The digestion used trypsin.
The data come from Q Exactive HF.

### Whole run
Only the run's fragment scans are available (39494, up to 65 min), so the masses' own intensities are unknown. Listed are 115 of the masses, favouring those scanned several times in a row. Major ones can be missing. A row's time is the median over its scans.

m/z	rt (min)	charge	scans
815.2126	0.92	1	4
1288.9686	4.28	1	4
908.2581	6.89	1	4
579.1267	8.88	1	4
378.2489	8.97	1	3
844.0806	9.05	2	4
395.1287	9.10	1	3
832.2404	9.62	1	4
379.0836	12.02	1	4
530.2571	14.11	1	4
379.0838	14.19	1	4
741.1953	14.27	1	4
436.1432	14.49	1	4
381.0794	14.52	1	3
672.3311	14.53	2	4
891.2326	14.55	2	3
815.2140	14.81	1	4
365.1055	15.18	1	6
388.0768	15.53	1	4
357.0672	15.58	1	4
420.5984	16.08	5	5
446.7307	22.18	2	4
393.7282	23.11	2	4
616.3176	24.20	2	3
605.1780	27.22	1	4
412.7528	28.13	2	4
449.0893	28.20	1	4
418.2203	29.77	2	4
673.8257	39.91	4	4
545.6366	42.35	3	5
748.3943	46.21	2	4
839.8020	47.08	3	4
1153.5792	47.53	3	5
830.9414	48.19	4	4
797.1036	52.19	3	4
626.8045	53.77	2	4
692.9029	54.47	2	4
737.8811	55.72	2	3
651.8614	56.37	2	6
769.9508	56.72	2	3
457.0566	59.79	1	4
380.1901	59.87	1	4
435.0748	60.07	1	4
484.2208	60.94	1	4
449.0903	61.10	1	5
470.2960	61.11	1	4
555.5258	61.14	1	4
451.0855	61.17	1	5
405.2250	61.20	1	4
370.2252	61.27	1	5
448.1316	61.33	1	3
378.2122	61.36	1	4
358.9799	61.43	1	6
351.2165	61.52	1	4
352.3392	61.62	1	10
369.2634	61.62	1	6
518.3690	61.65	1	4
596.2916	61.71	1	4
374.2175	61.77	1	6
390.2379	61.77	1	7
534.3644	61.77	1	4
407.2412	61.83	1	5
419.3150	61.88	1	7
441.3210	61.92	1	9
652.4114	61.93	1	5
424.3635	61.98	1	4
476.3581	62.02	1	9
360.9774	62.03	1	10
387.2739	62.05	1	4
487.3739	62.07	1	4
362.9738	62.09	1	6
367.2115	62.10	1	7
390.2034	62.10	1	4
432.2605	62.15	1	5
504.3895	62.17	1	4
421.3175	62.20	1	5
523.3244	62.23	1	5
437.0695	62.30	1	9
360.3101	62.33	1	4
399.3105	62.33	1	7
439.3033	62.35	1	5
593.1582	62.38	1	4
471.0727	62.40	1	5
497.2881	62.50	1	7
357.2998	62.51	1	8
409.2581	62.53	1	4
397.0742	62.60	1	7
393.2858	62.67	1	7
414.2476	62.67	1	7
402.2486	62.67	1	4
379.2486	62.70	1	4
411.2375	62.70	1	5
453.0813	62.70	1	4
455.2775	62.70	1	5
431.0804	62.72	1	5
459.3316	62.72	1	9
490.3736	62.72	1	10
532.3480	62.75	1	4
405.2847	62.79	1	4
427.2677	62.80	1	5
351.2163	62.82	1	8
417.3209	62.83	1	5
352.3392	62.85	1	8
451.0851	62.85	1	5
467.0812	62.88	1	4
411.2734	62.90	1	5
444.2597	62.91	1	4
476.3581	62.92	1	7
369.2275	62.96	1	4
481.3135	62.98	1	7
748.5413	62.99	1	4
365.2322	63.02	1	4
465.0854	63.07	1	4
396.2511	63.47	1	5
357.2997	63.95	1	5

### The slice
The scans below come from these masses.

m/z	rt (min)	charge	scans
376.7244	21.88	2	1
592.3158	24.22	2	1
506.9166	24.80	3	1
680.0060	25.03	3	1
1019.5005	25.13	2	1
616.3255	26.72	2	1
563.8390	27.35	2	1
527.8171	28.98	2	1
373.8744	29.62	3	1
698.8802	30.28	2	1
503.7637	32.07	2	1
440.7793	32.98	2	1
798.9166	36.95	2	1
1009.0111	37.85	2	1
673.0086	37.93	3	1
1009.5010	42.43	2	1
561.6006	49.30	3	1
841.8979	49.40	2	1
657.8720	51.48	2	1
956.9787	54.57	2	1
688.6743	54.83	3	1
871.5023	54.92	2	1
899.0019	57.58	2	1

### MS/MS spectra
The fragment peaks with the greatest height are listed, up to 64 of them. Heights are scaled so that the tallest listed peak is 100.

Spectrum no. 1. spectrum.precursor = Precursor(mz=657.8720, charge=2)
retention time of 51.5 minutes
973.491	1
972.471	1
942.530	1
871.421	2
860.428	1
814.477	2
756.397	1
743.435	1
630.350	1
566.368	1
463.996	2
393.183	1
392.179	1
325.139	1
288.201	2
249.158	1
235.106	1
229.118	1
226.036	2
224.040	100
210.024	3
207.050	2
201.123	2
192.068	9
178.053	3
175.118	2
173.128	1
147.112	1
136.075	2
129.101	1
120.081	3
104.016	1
Proposed sequence: none found

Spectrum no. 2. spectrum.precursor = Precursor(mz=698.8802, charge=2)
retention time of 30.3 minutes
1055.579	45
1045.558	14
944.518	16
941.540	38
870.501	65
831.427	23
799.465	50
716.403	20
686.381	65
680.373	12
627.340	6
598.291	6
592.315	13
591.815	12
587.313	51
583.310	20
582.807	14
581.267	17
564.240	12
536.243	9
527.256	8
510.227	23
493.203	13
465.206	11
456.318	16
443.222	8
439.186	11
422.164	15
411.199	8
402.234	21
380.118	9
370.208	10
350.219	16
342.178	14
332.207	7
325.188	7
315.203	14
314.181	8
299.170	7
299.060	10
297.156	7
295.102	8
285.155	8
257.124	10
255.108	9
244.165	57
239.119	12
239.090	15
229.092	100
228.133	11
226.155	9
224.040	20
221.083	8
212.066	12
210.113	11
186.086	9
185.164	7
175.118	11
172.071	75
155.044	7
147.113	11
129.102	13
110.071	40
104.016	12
Proposed sequence: NGGLNAAIVGQSAPK [high, 99%]
Annotated peaks: 129.10 = y1-H2O; 147.11 = y1; 155.04 = b2-NH3; 172.07 = b2; 186.09 = int. NA; 212.07 = b3-NH3; 226.16 = y2-H2O; 228.13 = int. LN; 229.09 = b3; 244.17 = y2; 257.12 = int. NAA; 285.16 = int. GLN; 299.17 = int. LNA; 314.18 = a4; 315.20 = y3; 342.18 = b4; 370.21 = int. LNAA; 402.23 = y4; 510.23 = b6-NH3; 527.26 = b6; 581.27 = b7-NH3; 587.31 = y6; 598.29 = b7; 686.38 = y7; 799.47 = y8; 870.50 = y9; 941.54 = y10; 1055.58 = y11

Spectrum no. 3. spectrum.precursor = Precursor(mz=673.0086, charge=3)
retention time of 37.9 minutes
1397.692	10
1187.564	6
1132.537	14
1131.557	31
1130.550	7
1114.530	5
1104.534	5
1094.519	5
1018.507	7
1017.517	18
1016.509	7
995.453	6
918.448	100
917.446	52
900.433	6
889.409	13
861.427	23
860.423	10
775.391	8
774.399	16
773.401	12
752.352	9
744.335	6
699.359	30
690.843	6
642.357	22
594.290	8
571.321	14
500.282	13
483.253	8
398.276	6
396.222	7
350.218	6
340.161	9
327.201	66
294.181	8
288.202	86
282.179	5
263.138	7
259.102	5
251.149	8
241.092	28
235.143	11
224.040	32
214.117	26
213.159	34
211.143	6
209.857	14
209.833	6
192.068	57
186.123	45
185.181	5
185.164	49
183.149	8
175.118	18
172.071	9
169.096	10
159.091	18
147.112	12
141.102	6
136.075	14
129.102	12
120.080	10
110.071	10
Proposed sequence: NGSVYVPLANIHSGQGEFK [fairly high, 90%]
Annotated peaks: 110.07 = H immonium; 120.08 = F immonium; 129.10 = y1-H2O; 136.08 = Y immonium; 147.11 = y1; 172.07 = b2; 241.09 = b3-H2O; 259.10 = b3; 294.18 = y2; 340.16 = b4-H2O; 594.29 = y11++; 690.84 = y13-NH3++; 699.36 = y13++; 752.35 = y7; 889.41 = y8; 1187.56 = y11; 1397.69 = y13

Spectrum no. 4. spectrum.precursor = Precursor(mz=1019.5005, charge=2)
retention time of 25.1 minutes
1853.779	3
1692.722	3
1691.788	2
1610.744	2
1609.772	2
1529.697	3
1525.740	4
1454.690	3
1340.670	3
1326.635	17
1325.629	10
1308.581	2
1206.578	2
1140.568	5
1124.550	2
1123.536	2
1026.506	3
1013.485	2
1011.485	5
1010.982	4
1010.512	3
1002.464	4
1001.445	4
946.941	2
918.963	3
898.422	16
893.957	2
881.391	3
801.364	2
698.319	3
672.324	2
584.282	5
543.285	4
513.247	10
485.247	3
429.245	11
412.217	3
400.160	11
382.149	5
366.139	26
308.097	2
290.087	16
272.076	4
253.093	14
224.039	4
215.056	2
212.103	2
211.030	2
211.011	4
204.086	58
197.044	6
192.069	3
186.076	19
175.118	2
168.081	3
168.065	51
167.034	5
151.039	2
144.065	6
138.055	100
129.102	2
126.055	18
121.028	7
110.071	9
Proposed sequence: HDFIANGGSLKPEENPNAK [high, 99%]
Annotated peaks: 110.07 = H immonium; 129.10 = y1-H2O; 253.09 = b2; 382.15 = b3-H2O; 400.16 = b3; 412.22 = y4-NH3; 429.25 = y4; 485.25 = a4; 513.25 = b4; 543.29 = y5; 584.28 = b5; 672.32 = y6; 698.32 = b6; 801.36 = y7; 881.39 = b9-H2O; 898.42 = y8; 1010.51 = precursor-H2O++; 1010.98 = precursor-NH3++; 1011.49 = precursor-NH3++ iso1; 1026.51 = y9; 1123.54 = b11-NH3; 1124.55 = b11-NH3 iso1; 1140.57 = b11; 1340.67 = y13; 1454.69 = y14; 1525.74 = y15; 1609.77 = b15

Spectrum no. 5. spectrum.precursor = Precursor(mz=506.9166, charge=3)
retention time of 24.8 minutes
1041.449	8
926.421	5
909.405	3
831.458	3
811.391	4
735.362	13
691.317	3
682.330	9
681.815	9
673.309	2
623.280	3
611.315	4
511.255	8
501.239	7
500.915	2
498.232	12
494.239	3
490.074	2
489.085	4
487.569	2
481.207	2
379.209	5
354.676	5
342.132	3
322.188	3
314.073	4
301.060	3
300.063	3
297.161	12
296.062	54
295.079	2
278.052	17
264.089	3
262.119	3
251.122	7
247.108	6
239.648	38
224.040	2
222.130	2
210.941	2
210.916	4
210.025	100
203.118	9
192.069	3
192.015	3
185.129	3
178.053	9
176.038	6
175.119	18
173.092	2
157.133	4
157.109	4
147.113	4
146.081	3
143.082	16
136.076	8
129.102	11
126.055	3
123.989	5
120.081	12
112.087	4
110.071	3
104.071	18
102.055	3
Proposed sequence: RPEDLAEDDFRR [high, 99%]
Annotated peaks: 102.06 = E immonium; 112.09 = R-NH3 immonium; 120.08 = F immonium; 157.11 = y1-H2O; 175.12 = y1; 239.65 = y3++; 297.16 = y4++; 342.13 = int. PED; 354.68 = y5++; 481.21 = b4-NH3; 498.23 = b4; 500.92 = precursor-H2O+++; 501.24 = precursor-NH3+++; 511.26 = y8++; 611.32 = b5; 673.31 = y11-NH3++; 681.82 = y11++; 691.32 = y5-NH3; 811.39 = b7; 926.42 = b8; 1041.45 = b9

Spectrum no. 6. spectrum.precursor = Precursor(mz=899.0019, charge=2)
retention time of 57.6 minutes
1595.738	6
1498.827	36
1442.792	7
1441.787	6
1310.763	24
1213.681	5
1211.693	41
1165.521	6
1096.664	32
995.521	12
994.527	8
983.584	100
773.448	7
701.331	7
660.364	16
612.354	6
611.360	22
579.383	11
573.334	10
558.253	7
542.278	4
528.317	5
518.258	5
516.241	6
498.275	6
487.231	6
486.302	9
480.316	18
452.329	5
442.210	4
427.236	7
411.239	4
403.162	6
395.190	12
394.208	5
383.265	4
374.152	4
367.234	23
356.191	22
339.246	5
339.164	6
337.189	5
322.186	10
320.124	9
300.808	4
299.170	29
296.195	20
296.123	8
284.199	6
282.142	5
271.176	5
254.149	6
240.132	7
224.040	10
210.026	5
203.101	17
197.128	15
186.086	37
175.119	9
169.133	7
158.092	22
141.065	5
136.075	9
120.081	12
Proposed sequence: NAIGMVDLPLLSSPTLR [high, 99%]
Annotated peaks: 158.09 = a2; 175.12 = y1; 186.09 = b2; 271.18 = a3; 282.14 = b3-NH3; 299.17 = b3; 339.16 = b4-NH3; 356.19 = b4; 403.16 = int. GMVD; 486.30 = y4; 487.23 = b5; 573.33 = y5; 660.36 = y6; 701.33 = b7; 773.45 = y7; 983.58 = y9; 1096.66 = y10; 1211.69 = y11; 1310.76 = y12; 1498.83 = y14

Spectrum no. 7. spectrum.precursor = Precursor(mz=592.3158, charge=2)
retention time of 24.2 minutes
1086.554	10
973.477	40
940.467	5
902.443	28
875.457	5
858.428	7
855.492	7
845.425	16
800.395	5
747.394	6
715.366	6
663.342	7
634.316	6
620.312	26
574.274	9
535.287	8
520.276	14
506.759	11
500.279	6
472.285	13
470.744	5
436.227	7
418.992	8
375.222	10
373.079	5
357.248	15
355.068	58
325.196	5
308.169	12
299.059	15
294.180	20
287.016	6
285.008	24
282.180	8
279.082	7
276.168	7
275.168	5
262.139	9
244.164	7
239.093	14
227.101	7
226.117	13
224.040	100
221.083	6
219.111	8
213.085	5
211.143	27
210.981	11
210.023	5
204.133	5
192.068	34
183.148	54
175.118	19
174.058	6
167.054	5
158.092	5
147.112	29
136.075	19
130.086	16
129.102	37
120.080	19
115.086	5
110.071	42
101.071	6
Proposed sequence: PLAGPQPYQGR [fairly high, 95%]
Annotated peaks: 101.07 = Q immonium; 136.08 = Y immonium; 158.09 = y1-NH3; 175.12 = y1; 183.15 = a2; 211.14 = b2; 226.12 = int. AGP; 282.18 = b3; 620.31 = y5; 845.43 = y7; 902.44 = y8; 973.48 = y9; 1086.55 = y10
Another precursor seems to contribute: LGHQINPEFK, charge 2, m/z 591.82; its peaks: 147.11 = y1; 294.18 = y2; 308.17 = b3; 436.23 = b4; 520.28 = y4; 634.32 = y5; 747.39 = y6; 875.46 = y7

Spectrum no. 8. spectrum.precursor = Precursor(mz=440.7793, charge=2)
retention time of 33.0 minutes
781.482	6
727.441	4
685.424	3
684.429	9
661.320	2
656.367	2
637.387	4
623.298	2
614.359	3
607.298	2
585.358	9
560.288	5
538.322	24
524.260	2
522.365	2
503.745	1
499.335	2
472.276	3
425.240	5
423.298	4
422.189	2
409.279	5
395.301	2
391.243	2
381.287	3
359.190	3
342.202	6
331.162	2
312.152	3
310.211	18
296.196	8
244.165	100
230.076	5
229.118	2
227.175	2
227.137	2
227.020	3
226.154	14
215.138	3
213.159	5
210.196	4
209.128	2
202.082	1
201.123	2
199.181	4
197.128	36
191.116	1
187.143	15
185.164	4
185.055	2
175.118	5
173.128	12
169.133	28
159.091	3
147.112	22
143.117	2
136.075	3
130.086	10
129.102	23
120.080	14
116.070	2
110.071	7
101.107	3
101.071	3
Proposed sequence: VPVLIDPK [high, 99%]
Annotated peaks: 101.11 = K immonium; 129.10 = y1-H2O; 130.09 = y1-NH3; 147.11 = y1; 169.13 = a2; 185.16 = int. VL-CO; 197.13 = b2; 199.18 = int. LI-CO; 201.12 = int. ID-CO; 213.16 = int. VL; 226.15 = y2-H2O; 227.14 = y2-NH3; 227.18 = int. LI; 229.12 = int. ID; 244.17 = y2; 296.20 = b3; 310.21 = int. PVL; 342.20 = int. LID; 359.19 = y3; 381.29 = a4; 391.24 = y7++; 409.28 = b4; 423.30 = int. PVLI; 472.28 = y4; 522.37 = b5; 538.32 = int. PVLID; 585.36 = y5; 637.39 = b6; 684.43 = y6; 781.48 = y7

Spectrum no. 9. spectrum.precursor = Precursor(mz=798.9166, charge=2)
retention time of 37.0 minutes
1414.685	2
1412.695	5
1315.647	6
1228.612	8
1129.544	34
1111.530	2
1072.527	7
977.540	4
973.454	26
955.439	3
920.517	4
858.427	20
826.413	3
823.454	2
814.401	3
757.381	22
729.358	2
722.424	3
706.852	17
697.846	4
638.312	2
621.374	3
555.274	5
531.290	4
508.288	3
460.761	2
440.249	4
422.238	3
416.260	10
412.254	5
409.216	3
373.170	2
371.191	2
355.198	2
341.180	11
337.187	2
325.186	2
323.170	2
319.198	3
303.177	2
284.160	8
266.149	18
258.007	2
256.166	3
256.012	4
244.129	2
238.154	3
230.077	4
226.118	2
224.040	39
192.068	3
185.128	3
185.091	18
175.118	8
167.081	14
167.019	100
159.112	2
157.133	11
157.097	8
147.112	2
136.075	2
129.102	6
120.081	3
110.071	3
Proposed sequence: AIPSVGVDTPEDLQR [high, 99%]
Annotated peaks: 157.13 = a2; 175.12 = y1; 185.13 = b2; 226.12 = int. SVG-H2O; 244.13 = int. SVG; 256.17 = int. VGV; 266.15 = int. PSV-H2O; 284.16 = int. PSV; 303.18 = y2; 341.18 = int. PSVG; 371.19 = int. VGVD; 373.17 = int. GVDT; 416.26 = y3; 440.25 = int. PSVGV; 531.29 = y4; 555.27 = int. PSVGVD; 697.85 = y13-H2O++; 706.85 = y13++; 757.38 = y6; 858.43 = y7; 955.44 = y8-H2O; 973.45 = y8; 1072.53 = y9; 1111.53 = y10-H2O; 1129.54 = y10; 1228.61 = y11; 1315.65 = y12; 1412.70 = y13

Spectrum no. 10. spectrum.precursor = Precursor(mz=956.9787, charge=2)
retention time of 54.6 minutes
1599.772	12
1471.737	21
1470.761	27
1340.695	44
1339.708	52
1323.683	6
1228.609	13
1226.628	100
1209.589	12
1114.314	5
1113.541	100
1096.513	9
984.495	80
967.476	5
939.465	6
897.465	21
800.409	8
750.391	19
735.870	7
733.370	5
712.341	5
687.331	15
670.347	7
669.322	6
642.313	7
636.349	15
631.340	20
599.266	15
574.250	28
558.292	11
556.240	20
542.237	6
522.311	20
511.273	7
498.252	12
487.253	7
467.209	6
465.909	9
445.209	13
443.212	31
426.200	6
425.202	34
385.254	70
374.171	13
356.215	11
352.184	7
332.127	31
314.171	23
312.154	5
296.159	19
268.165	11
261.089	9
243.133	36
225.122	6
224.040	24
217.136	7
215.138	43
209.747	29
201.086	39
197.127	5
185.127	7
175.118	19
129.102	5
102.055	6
Proposed sequence: ELAEMLLESFNNHPLR [high, 99%]
Annotated peaks: 102.06 = a1; 175.12 = y1; 185.13 = int. LA; 201.09 = int. AE; 215.14 = a2; 225.12 = b2-H2O; 243.13 = b2; 261.09 = int. EM; 296.16 = b3-H2O; 314.17 = b3; 332.13 = int. AEM; 356.22 = int. LLE; 374.17 = int. EML; 385.25 = y3; 425.20 = b4-H2O; 443.21 = b4; 445.21 = int. LAEM; 487.25 = int. EMLL; 522.31 = y4; 556.24 = b5-H2O; 574.25 = b5; 636.35 = y5; 669.32 = b6-H2O; 670.35 = y11++; 687.33 = b6; 733.37 = y6-NH3; 735.87 = y12++; 750.39 = y6; 800.41 = b7; 897.47 = y7; 967.48 = y8-NH3; 984.50 = y8; 1096.51 = y9-NH3; 1113.54 = y9; 1209.59 = y10-NH3; 1226.63 = y10; 1339.71 = y11; 1470.76 = y12; 1599.77 = y13

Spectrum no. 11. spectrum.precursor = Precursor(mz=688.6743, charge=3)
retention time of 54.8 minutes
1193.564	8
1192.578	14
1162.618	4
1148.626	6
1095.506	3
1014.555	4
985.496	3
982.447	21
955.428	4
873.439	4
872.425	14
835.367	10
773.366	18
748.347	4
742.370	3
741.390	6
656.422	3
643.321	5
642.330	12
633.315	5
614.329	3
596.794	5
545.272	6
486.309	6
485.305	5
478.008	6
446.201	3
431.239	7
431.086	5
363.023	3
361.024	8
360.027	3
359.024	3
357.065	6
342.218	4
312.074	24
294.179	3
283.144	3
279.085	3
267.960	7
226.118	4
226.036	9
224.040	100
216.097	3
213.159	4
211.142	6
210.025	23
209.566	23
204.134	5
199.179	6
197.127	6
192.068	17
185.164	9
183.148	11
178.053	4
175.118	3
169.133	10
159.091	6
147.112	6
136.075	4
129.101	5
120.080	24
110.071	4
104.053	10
Proposed sequence: VPPGAYGVMPIFSDAMHFK [high, 99%]
Annotated peaks: 104.05 = M immonium; 110.07 = H immonium; 120.08 = F immonium; 129.10 = y1-H2O; 136.08 = Y immonium; 147.11 = y1; 169.13 = a2; 197.13 = b2; 226.12 = int. PGA; 294.18 = b3; 431.24 = y3; 446.20 = int. PGAYG; 545.27 = int. PGAYGV; 596.79 = y10++; 614.33 = a7; 633.32 = y5; 642.33 = b7; 741.39 = b8; 748.35 = y6; 835.37 = y7; 872.43 = b9; 982.45 = y8; 1192.58 = y10

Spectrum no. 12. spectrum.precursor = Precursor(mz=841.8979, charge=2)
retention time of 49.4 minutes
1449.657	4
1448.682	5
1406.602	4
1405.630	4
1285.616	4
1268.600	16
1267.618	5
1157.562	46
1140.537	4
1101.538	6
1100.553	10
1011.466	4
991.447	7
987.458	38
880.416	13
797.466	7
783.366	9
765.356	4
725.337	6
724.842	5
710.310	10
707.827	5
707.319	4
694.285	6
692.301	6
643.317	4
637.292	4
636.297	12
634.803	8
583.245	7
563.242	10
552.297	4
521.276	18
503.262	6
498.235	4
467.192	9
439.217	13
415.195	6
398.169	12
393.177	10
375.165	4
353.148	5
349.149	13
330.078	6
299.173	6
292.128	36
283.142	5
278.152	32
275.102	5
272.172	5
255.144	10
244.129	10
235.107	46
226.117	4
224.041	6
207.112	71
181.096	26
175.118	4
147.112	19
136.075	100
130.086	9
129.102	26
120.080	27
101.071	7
Proposed sequence: SFYQGLFGFDKDMK [high, 99%]
Annotated peaks: 101.07 = Q immonium; 120.08 = F immonium; 129.10 = y1-H2O; 130.09 = y1-NH3; 136.08 = Y immonium; 147.11 = y1; 207.11 = a2; 235.11 = b2; 244.13 = int. DK; 278.15 = y2; 292.13 = int. YQ; 299.17 = int. QGL; 349.15 = int. YQG; 375.17 = y3-H2O; 393.18 = y3; 398.17 = b3; 467.19 = int. FGFD; 503.26 = y4-H2O; 521.28 = y4; 583.25 = b5; 634.80 = y11-NH3++; 636.30 = y5; 637.29 = b11-NH3++; 643.32 = y11++; 724.84 = y12++; 725.34 = y12++ iso1; 765.36 = y6-H2O; 783.37 = y6; 987.46 = y8; 1100.55 = y9; 1140.54 = y10-NH3; 1157.56 = y10; 1267.62 = y11-H2O; 1268.60 = y11-NH3; 1285.62 = y11; 1405.63 = b12; 1448.68 = y12

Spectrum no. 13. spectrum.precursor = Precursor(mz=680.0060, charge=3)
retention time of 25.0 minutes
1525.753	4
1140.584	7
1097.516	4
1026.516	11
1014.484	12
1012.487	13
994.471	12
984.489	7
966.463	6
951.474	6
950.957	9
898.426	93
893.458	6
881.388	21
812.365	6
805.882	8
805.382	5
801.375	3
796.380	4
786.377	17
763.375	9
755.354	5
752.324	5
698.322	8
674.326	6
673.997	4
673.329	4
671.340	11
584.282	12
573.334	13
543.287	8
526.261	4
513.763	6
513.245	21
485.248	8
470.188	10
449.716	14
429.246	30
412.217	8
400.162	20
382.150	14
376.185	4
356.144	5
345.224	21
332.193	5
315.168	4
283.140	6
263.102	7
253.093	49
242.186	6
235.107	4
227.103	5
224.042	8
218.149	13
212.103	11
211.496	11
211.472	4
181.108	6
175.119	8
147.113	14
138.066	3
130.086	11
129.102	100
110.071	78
Same neutral mass as scan 4, at another charge and at about the same time. Recurring here: that scan's b6, b11, y4, y5, y7, y8, y9 and y15.
Proposed sequence: HDFIANGGSLKPEENPNAK [high, 99%]
Annotated peaks: 110.07 = H immonium; 129.10 = y1-H2O; 130.09 = y1-NH3; 147.11 = y1; 212.10 = int. NP; 218.15 = y2; 227.10 = int. PE; 235.11 = int. DF-CO; 242.19 = int. LK; 253.09 = b2; 263.10 = int. DF; 283.14 = int. PNA; 315.17 = y3-NH3; 332.19 = y3; 356.14 = int. PEE; 376.19 = int. DFI; 382.15 = b3-H2O; 400.16 = b3; 412.22 = y4-NH3; 429.25 = y4; 449.72 = y8++; 470.19 = int. PEEN; 485.25 = a4; 513.25 = b4; 513.76 = y9++; 526.26 = y5-NH3; 543.29 = y5; 584.28 = b5; 674.00 = precursor-H2O+++; 674.33 = precursor-NH3+++; 698.32 = b6; 755.35 = b7; 763.38 = y15++; 796.38 = b15-H2O++; 801.38 = y7; 805.38 = b15++; 805.88 = b15++ iso1; 812.37 = b8; 881.39 = b9-H2O; 893.46 = y17++; 898.43 = y8; 950.96 = y18++; 984.49 = a10; 994.47 = b10-H2O; 1012.49 = b10; 1026.52 = y9; 1140.58 = b11; 1525.75 = y15

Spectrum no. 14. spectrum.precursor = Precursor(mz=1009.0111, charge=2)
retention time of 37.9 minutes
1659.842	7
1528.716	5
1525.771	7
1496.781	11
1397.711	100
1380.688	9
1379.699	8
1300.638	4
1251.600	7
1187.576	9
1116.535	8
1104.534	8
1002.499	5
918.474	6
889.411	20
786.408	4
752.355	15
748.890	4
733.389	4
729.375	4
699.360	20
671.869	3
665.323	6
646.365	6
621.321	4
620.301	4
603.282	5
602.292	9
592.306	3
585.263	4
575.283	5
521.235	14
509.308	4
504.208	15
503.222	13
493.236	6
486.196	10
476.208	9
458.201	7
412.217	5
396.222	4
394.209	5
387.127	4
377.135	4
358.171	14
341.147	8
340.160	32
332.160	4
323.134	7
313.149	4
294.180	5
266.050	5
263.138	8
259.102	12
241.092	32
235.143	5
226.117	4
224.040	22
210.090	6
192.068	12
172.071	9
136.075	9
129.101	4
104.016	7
Same neutral mass as scan 3, at another charge and at about the same time. Shared peaks include scan 3's b2, b3, y2, y7, y8, y11, y13 and y13++.
Proposed sequence: NGSVYVPLANIHSGQGEFK [high, 99%]
Annotated peaks: 129.10 = y1-H2O; 136.08 = Y immonium; 172.07 = b2; 235.14 = int. VY-CO; 241.09 = b3-H2O; 259.10 = b3; 263.14 = int. VY; 294.18 = y2; 340.16 = b4-H2O; 341.15 = b4-NH3; 358.17 = b4; 396.22 = int. PLAN; 493.24 = y9-NH3++; 503.22 = b5-H2O; 504.21 = b5-NH3; 509.31 = int. PLANI; 521.24 = b5; 592.31 = a6; 602.29 = b6-H2O; 620.30 = b6; 646.37 = int. PLANIH; 665.32 = y6; 699.36 = y13++; 748.89 = y14++; 752.36 = y7; 889.41 = y8; 1002.50 = y9; 1116.54 = y10; 1187.58 = y11; 1379.70 = y13-H2O; 1380.69 = y13-NH3; 1397.71 = y13; 1496.78 = y14; 1659.84 = y15

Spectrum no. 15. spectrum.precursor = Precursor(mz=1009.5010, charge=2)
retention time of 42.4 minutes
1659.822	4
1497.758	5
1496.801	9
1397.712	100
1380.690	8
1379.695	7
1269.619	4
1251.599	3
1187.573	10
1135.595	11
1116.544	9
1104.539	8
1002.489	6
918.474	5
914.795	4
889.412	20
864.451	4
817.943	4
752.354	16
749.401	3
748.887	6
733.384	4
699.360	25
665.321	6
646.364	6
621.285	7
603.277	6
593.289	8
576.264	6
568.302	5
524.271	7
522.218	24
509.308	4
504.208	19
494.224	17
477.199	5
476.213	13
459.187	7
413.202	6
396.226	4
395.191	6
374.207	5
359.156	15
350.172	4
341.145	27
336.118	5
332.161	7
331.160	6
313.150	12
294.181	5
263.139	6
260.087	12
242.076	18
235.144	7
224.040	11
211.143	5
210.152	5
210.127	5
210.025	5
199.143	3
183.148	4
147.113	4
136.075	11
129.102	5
Relative to scan 14, this peptide measures about 0.98 Da heavier. Recurring here: that scan's y9, y10, y11, y13, y13++, y14, y14++ and y15. Moved by the same mass: scan 14's b3 to 260.09, b4 to 359.16, b5 to 522.22, b6 to 621.29.
Proposed sequence: N[+0.9840]GSVYVPLANIHSGQGEFK [high, 98%]
Annotated peaks: 129.10 = y1-H2O; 136.08 = Y immonium; 147.11 = y1; 183.15 = int. PL-CO; 211.14 = int. PL; 235.14 = int. VY-CO; 242.08 = b3-H2O; 260.09 = b3; 263.14 = int. VY; 294.18 = y2; 331.16 = a4; 332.16 = int. SVY-H2O; 341.15 = b4-H2O; 350.17 = int. SVY; 359.16 = b4; 396.23 = int. PLAN; 494.22 = a5; 504.21 = b5-H2O; 509.31 = int. PLANI; 522.22 = b5; 593.29 = a6; 603.28 = b6-H2O; 621.29 = b6; 646.36 = int. PLANIH; 665.32 = y6; 699.36 = y13++; 748.89 = y14++; 752.35 = y7; 889.41 = y8; 1002.49 = y9; 1116.54 = y10; 1187.57 = y11; 1379.70 = y13-H2O; 1380.69 = y13-NH3; 1397.71 = y13; 1496.80 = y14; 1659.82 = y15

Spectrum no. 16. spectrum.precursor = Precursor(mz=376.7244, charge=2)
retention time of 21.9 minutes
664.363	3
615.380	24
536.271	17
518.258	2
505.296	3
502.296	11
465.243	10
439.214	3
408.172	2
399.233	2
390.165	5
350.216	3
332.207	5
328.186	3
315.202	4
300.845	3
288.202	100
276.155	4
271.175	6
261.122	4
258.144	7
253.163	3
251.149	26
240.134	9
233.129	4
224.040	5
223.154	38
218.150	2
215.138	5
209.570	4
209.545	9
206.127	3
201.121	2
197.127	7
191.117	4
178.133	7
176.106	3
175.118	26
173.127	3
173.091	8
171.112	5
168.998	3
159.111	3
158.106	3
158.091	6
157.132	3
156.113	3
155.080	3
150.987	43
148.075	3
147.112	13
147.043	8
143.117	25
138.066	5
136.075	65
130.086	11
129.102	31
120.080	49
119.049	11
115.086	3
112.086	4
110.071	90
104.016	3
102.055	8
Proposed sequence: no confident match

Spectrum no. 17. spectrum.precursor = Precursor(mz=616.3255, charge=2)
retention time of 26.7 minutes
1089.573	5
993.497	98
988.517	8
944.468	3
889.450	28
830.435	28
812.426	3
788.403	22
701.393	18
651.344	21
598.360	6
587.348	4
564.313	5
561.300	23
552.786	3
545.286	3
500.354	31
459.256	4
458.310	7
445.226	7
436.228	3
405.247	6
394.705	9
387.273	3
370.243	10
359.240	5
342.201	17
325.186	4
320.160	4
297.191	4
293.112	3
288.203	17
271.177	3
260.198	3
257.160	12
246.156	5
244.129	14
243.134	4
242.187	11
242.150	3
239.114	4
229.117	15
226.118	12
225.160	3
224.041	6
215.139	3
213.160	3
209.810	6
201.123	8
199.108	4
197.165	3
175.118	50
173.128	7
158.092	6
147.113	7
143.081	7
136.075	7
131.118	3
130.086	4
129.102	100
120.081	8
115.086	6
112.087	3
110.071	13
Proposed sequence: AATVTHSFEIR [high, 99%]
Annotated peaks: 110.07 = H immonium; 112.09 = R-NH3 immonium; 115.09 = a2; 120.08 = F immonium; 143.08 = b2; 158.09 = y1-NH3; 175.12 = y1; 226.12 = b3-H2O; 244.13 = b3; 271.18 = y2-NH3; 288.20 = y2; 325.19 = b4-H2O; 394.71 = y6++; 436.23 = y7-H2O++; 445.23 = y7++; 545.29 = y9++; 564.31 = y4; 651.34 = y5; 788.40 = y6; 889.45 = y7; 988.52 = y8; 1089.57 = y9

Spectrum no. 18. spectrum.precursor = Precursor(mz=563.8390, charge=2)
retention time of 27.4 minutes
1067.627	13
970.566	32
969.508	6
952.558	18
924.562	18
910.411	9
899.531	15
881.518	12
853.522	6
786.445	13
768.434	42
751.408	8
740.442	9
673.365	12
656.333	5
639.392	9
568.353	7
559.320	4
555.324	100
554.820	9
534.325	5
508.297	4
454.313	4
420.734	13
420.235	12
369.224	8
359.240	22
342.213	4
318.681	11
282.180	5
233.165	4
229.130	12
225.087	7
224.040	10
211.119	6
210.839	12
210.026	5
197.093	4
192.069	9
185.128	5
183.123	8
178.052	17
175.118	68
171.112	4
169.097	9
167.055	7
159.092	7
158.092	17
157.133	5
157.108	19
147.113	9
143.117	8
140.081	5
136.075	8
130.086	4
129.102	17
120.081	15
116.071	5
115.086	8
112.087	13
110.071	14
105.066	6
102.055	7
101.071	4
Proposed sequence: RALINAELAR [high, 99%]
Annotated peaks: 102.06 = E immonium; 112.09 = R-NH3 immonium; 157.11 = y1-H2O; 157.13 = int. AL-CO; 158.09 = y1-NH3; 175.12 = y1; 185.13 = int. AL; 211.12 = b2-NH3; 229.13 = y2-NH3; 342.21 = y3-NH3; 359.24 = y3; 454.31 = b4; 555.32 = precursor-NH3++; 559.32 = y5; 568.35 = b5; 639.39 = b6; 656.33 = y6-NH3; 673.37 = y6; 740.44 = a7; 751.41 = b7-NH3; 768.43 = b7; 786.45 = y7; 853.52 = a8; 881.52 = b8; 899.53 = y8; 924.56 = a9; 952.56 = b9; 970.57 = y9

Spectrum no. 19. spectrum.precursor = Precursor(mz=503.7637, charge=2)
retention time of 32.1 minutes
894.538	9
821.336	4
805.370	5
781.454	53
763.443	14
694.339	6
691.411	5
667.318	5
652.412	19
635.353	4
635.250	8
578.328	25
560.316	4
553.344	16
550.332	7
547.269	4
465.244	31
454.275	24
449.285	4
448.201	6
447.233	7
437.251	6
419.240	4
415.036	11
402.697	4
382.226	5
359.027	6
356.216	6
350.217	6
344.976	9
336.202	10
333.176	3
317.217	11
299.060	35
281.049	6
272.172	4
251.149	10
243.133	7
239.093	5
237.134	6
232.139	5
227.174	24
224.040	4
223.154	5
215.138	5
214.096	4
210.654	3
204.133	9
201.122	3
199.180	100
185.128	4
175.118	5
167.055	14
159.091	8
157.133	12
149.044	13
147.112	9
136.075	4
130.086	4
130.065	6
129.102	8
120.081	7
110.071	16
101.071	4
Proposed sequence: ALQFVDADK [fairly high, 90%]
Annotated peaks: 101.07 = Q immonium; 120.08 = F immonium; 129.10 = y1-H2O; 130.09 = y1-NH3; 147.11 = y1; 157.13 = a2; 185.13 = b2; 333.18 = y3; 402.70 = y7-H2O++; 448.20 = y4; 547.27 = y5; 694.34 = y6; 805.37 = y7-NH3
Another precursor seems to contribute: LIEVVHIGK, charge 2, m/z 504.32; its peaks: 204.13 = y2; 227.17 = b2; 317.22 = y3; 356.22 = b3; 454.28 = y4; 553.34 = y5; 652.41 = y6; 691.41 = b6; 781.45 = y7; 894.54 = y8

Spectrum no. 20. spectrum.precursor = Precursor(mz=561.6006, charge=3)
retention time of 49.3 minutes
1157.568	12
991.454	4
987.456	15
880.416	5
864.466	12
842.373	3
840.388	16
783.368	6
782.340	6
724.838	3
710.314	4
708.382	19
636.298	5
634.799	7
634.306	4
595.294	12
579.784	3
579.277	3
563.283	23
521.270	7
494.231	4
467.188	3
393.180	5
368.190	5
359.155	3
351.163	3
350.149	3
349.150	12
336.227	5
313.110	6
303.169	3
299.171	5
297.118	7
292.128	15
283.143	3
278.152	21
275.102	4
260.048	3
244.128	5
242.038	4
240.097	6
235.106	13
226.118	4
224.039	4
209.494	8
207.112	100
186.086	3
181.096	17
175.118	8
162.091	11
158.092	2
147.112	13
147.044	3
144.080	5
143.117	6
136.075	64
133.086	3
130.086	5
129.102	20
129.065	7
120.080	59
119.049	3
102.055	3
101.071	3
The same neutral mass as scan 12, at another charge and at about the same time. The peaks in common include that scan's y2, y3, y4, y5, y6, y8, y10 and y12++.
Proposed sequence: SFYQGLFGFDKDMK [high, 99%]
Annotated peaks: 101.07 = Q immonium; 120.08 = F immonium; 129.10 = y1-H2O; 130.09 = y1-NH3; 136.08 = Y immonium; 147.11 = y1; 158.09 = int. QG-CO; 186.09 = int. QG; 207.11 = a2; 235.11 = b2; 244.13 = int. DK; 278.15 = y2; 292.13 = int. YQ; 299.17 = int. QGL; 349.15 = int. YQG; 359.16 = int. DKD; 393.18 = y3; 467.19 = int. FGFD; 494.23 = y8++; 521.27 = y4; 579.28 = y10++; 579.78 = y10++ iso1; 634.31 = y11-H2O++; 634.80 = y11-NH3++; 636.30 = y5; 724.84 = y12++; 783.37 = y6; 840.39 = y7; 987.46 = y8; 1157.57 = y10

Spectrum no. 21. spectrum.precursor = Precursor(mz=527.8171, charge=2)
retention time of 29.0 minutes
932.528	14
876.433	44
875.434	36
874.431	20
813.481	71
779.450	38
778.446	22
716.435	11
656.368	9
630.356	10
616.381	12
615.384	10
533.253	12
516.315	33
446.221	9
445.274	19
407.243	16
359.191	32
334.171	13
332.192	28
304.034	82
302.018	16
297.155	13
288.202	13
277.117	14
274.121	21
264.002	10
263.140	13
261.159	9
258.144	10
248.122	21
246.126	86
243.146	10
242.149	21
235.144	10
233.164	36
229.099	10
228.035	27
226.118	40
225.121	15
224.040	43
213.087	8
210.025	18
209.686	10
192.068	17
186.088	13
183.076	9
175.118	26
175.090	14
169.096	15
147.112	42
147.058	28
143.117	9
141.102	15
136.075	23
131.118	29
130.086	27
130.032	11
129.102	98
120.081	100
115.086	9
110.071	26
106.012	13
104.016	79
Proposed sequence: IQPSLAQGIK [high, 99%]
Annotated peaks: 129.10 = y1-H2O; 130.09 = y1-NH3; 147.11 = y1; 225.12 = b2-NH3; 242.15 = b2; 407.24 = y8++; 445.27 = y4; 516.32 = y5; 716.44 = y7; 813.48 = y8
Another precursor seems to contribute: IFEANKPMLSSPDK, charge 3, m/z 526.27; its peaks: 261.16 = b2; 359.19 = y3; 446.22 = y4; 533.25 = y5; 874.43 = y8

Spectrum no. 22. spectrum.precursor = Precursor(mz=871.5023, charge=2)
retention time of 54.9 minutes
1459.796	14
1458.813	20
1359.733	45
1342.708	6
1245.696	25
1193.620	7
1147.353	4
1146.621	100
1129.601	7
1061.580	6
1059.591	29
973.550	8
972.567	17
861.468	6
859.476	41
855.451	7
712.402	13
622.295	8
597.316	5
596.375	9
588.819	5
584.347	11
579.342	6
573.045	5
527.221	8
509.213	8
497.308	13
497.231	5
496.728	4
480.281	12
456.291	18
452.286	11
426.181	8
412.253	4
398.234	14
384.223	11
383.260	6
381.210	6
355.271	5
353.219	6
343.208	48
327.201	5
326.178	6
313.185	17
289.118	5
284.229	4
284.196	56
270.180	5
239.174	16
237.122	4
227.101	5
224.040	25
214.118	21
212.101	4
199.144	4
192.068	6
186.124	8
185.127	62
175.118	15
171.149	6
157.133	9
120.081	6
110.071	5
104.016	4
Proposed sequence: IAVVNVSSIFQQLPAR [high, 99%]
Annotated peaks: 120.08 = F immonium; 157.13 = a2; 171.15 = int. VV-CO; 175.12 = y1; 185.13 = b2; 186.12 = int. VN-CO; 199.14 = int. VV; 214.12 = int. VN; 270.18 = int. AVV; 284.20 = b3; 313.19 = int. VVN; 326.18 = y3-NH3; 343.21 = y3; 355.27 = a4; 383.26 = b4; 384.22 = int. AVVN; 412.25 = int. VVNV; 456.29 = y4; 480.28 = b5-NH3; 497.31 = b5; 579.34 = b6-NH3; 584.35 = y5; 596.38 = b6; 712.40 = y6; 859.48 = y7; 972.57 = y8; 1059.59 = y9; 1129.60 = y10-NH3; 1146.62 = y10; 1245.70 = y11; 1342.71 = y12-NH3; 1359.73 = y12; 1458.81 = y13

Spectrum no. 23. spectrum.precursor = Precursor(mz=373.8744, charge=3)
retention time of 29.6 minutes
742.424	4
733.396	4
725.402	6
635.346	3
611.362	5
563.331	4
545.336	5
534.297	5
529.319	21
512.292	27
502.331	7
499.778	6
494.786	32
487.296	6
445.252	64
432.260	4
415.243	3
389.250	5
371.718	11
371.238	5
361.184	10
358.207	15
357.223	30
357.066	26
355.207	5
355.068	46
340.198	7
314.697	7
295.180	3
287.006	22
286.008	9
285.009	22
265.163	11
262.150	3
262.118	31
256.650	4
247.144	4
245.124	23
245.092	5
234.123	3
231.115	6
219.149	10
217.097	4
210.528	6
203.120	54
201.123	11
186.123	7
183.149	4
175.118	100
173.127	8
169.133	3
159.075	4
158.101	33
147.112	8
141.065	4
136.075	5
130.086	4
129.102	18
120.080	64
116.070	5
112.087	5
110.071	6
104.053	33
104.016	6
Proposed sequence: MVFNVPTRR [high, 99%]
Annotated peaks: 104.05 = M immonium; 112.09 = R-NH3 immonium; 120.08 = F immonium; 175.12 = y1; 203.12 = a2; 219.15 = int. VF-CO; 231.12 = b2; 234.12 = int. FN-CO; 247.14 = int. VF; 256.65 = y4-NH3++; 262.12 = int. FN; 265.16 = y4++; 314.70 = y5++; 355.21 = int. PTR; 361.18 = int. VFN; 371.72 = y6++; 415.24 = y3-NH3; 445.25 = y7++; 494.79 = y8++; 512.29 = y4-NH3; 529.32 = y4; 611.36 = y5-NH3; 725.40 = y6-NH3; 742.42 = y6

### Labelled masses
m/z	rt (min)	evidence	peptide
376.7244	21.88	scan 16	not assigned
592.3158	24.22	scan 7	PLAGPQPYQGR
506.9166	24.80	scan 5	RPEDLAEDDFRR
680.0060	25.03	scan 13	HDFIANGGSLKPEENPNAK
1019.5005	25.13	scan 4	HDFIANGGSLKPEENPNAK
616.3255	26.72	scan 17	AATVTHSFEIR
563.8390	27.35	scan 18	RALINAELAR
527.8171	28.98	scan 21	IQPSLAQGIK
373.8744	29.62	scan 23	MVFNVPTRR
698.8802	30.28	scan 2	NGGLNAAIVGQSAPK
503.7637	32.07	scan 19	ALQFVDADK
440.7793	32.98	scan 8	VPVLIDPK
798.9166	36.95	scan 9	AIPSVGVDTPEDLQR
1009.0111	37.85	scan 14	NGSVYVPLANIHSGQGEFK
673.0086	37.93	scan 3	NGSVYVPLANIHSGQGEFK
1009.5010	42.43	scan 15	N[+0.9840]GSVYVPLANIHSGQGEFK
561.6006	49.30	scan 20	SFYQGLFGFDKDMK
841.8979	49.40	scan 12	SFYQGLFGFDKDMK
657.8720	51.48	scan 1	not assigned
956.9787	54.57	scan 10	ELAEMLLESFNNHPLR
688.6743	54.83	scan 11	VPPGAYGVMPIFSDAMHFK
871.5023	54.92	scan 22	IAVVNVSSIFQQLPAR
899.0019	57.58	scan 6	NAIGMVDLPLLSSPTLR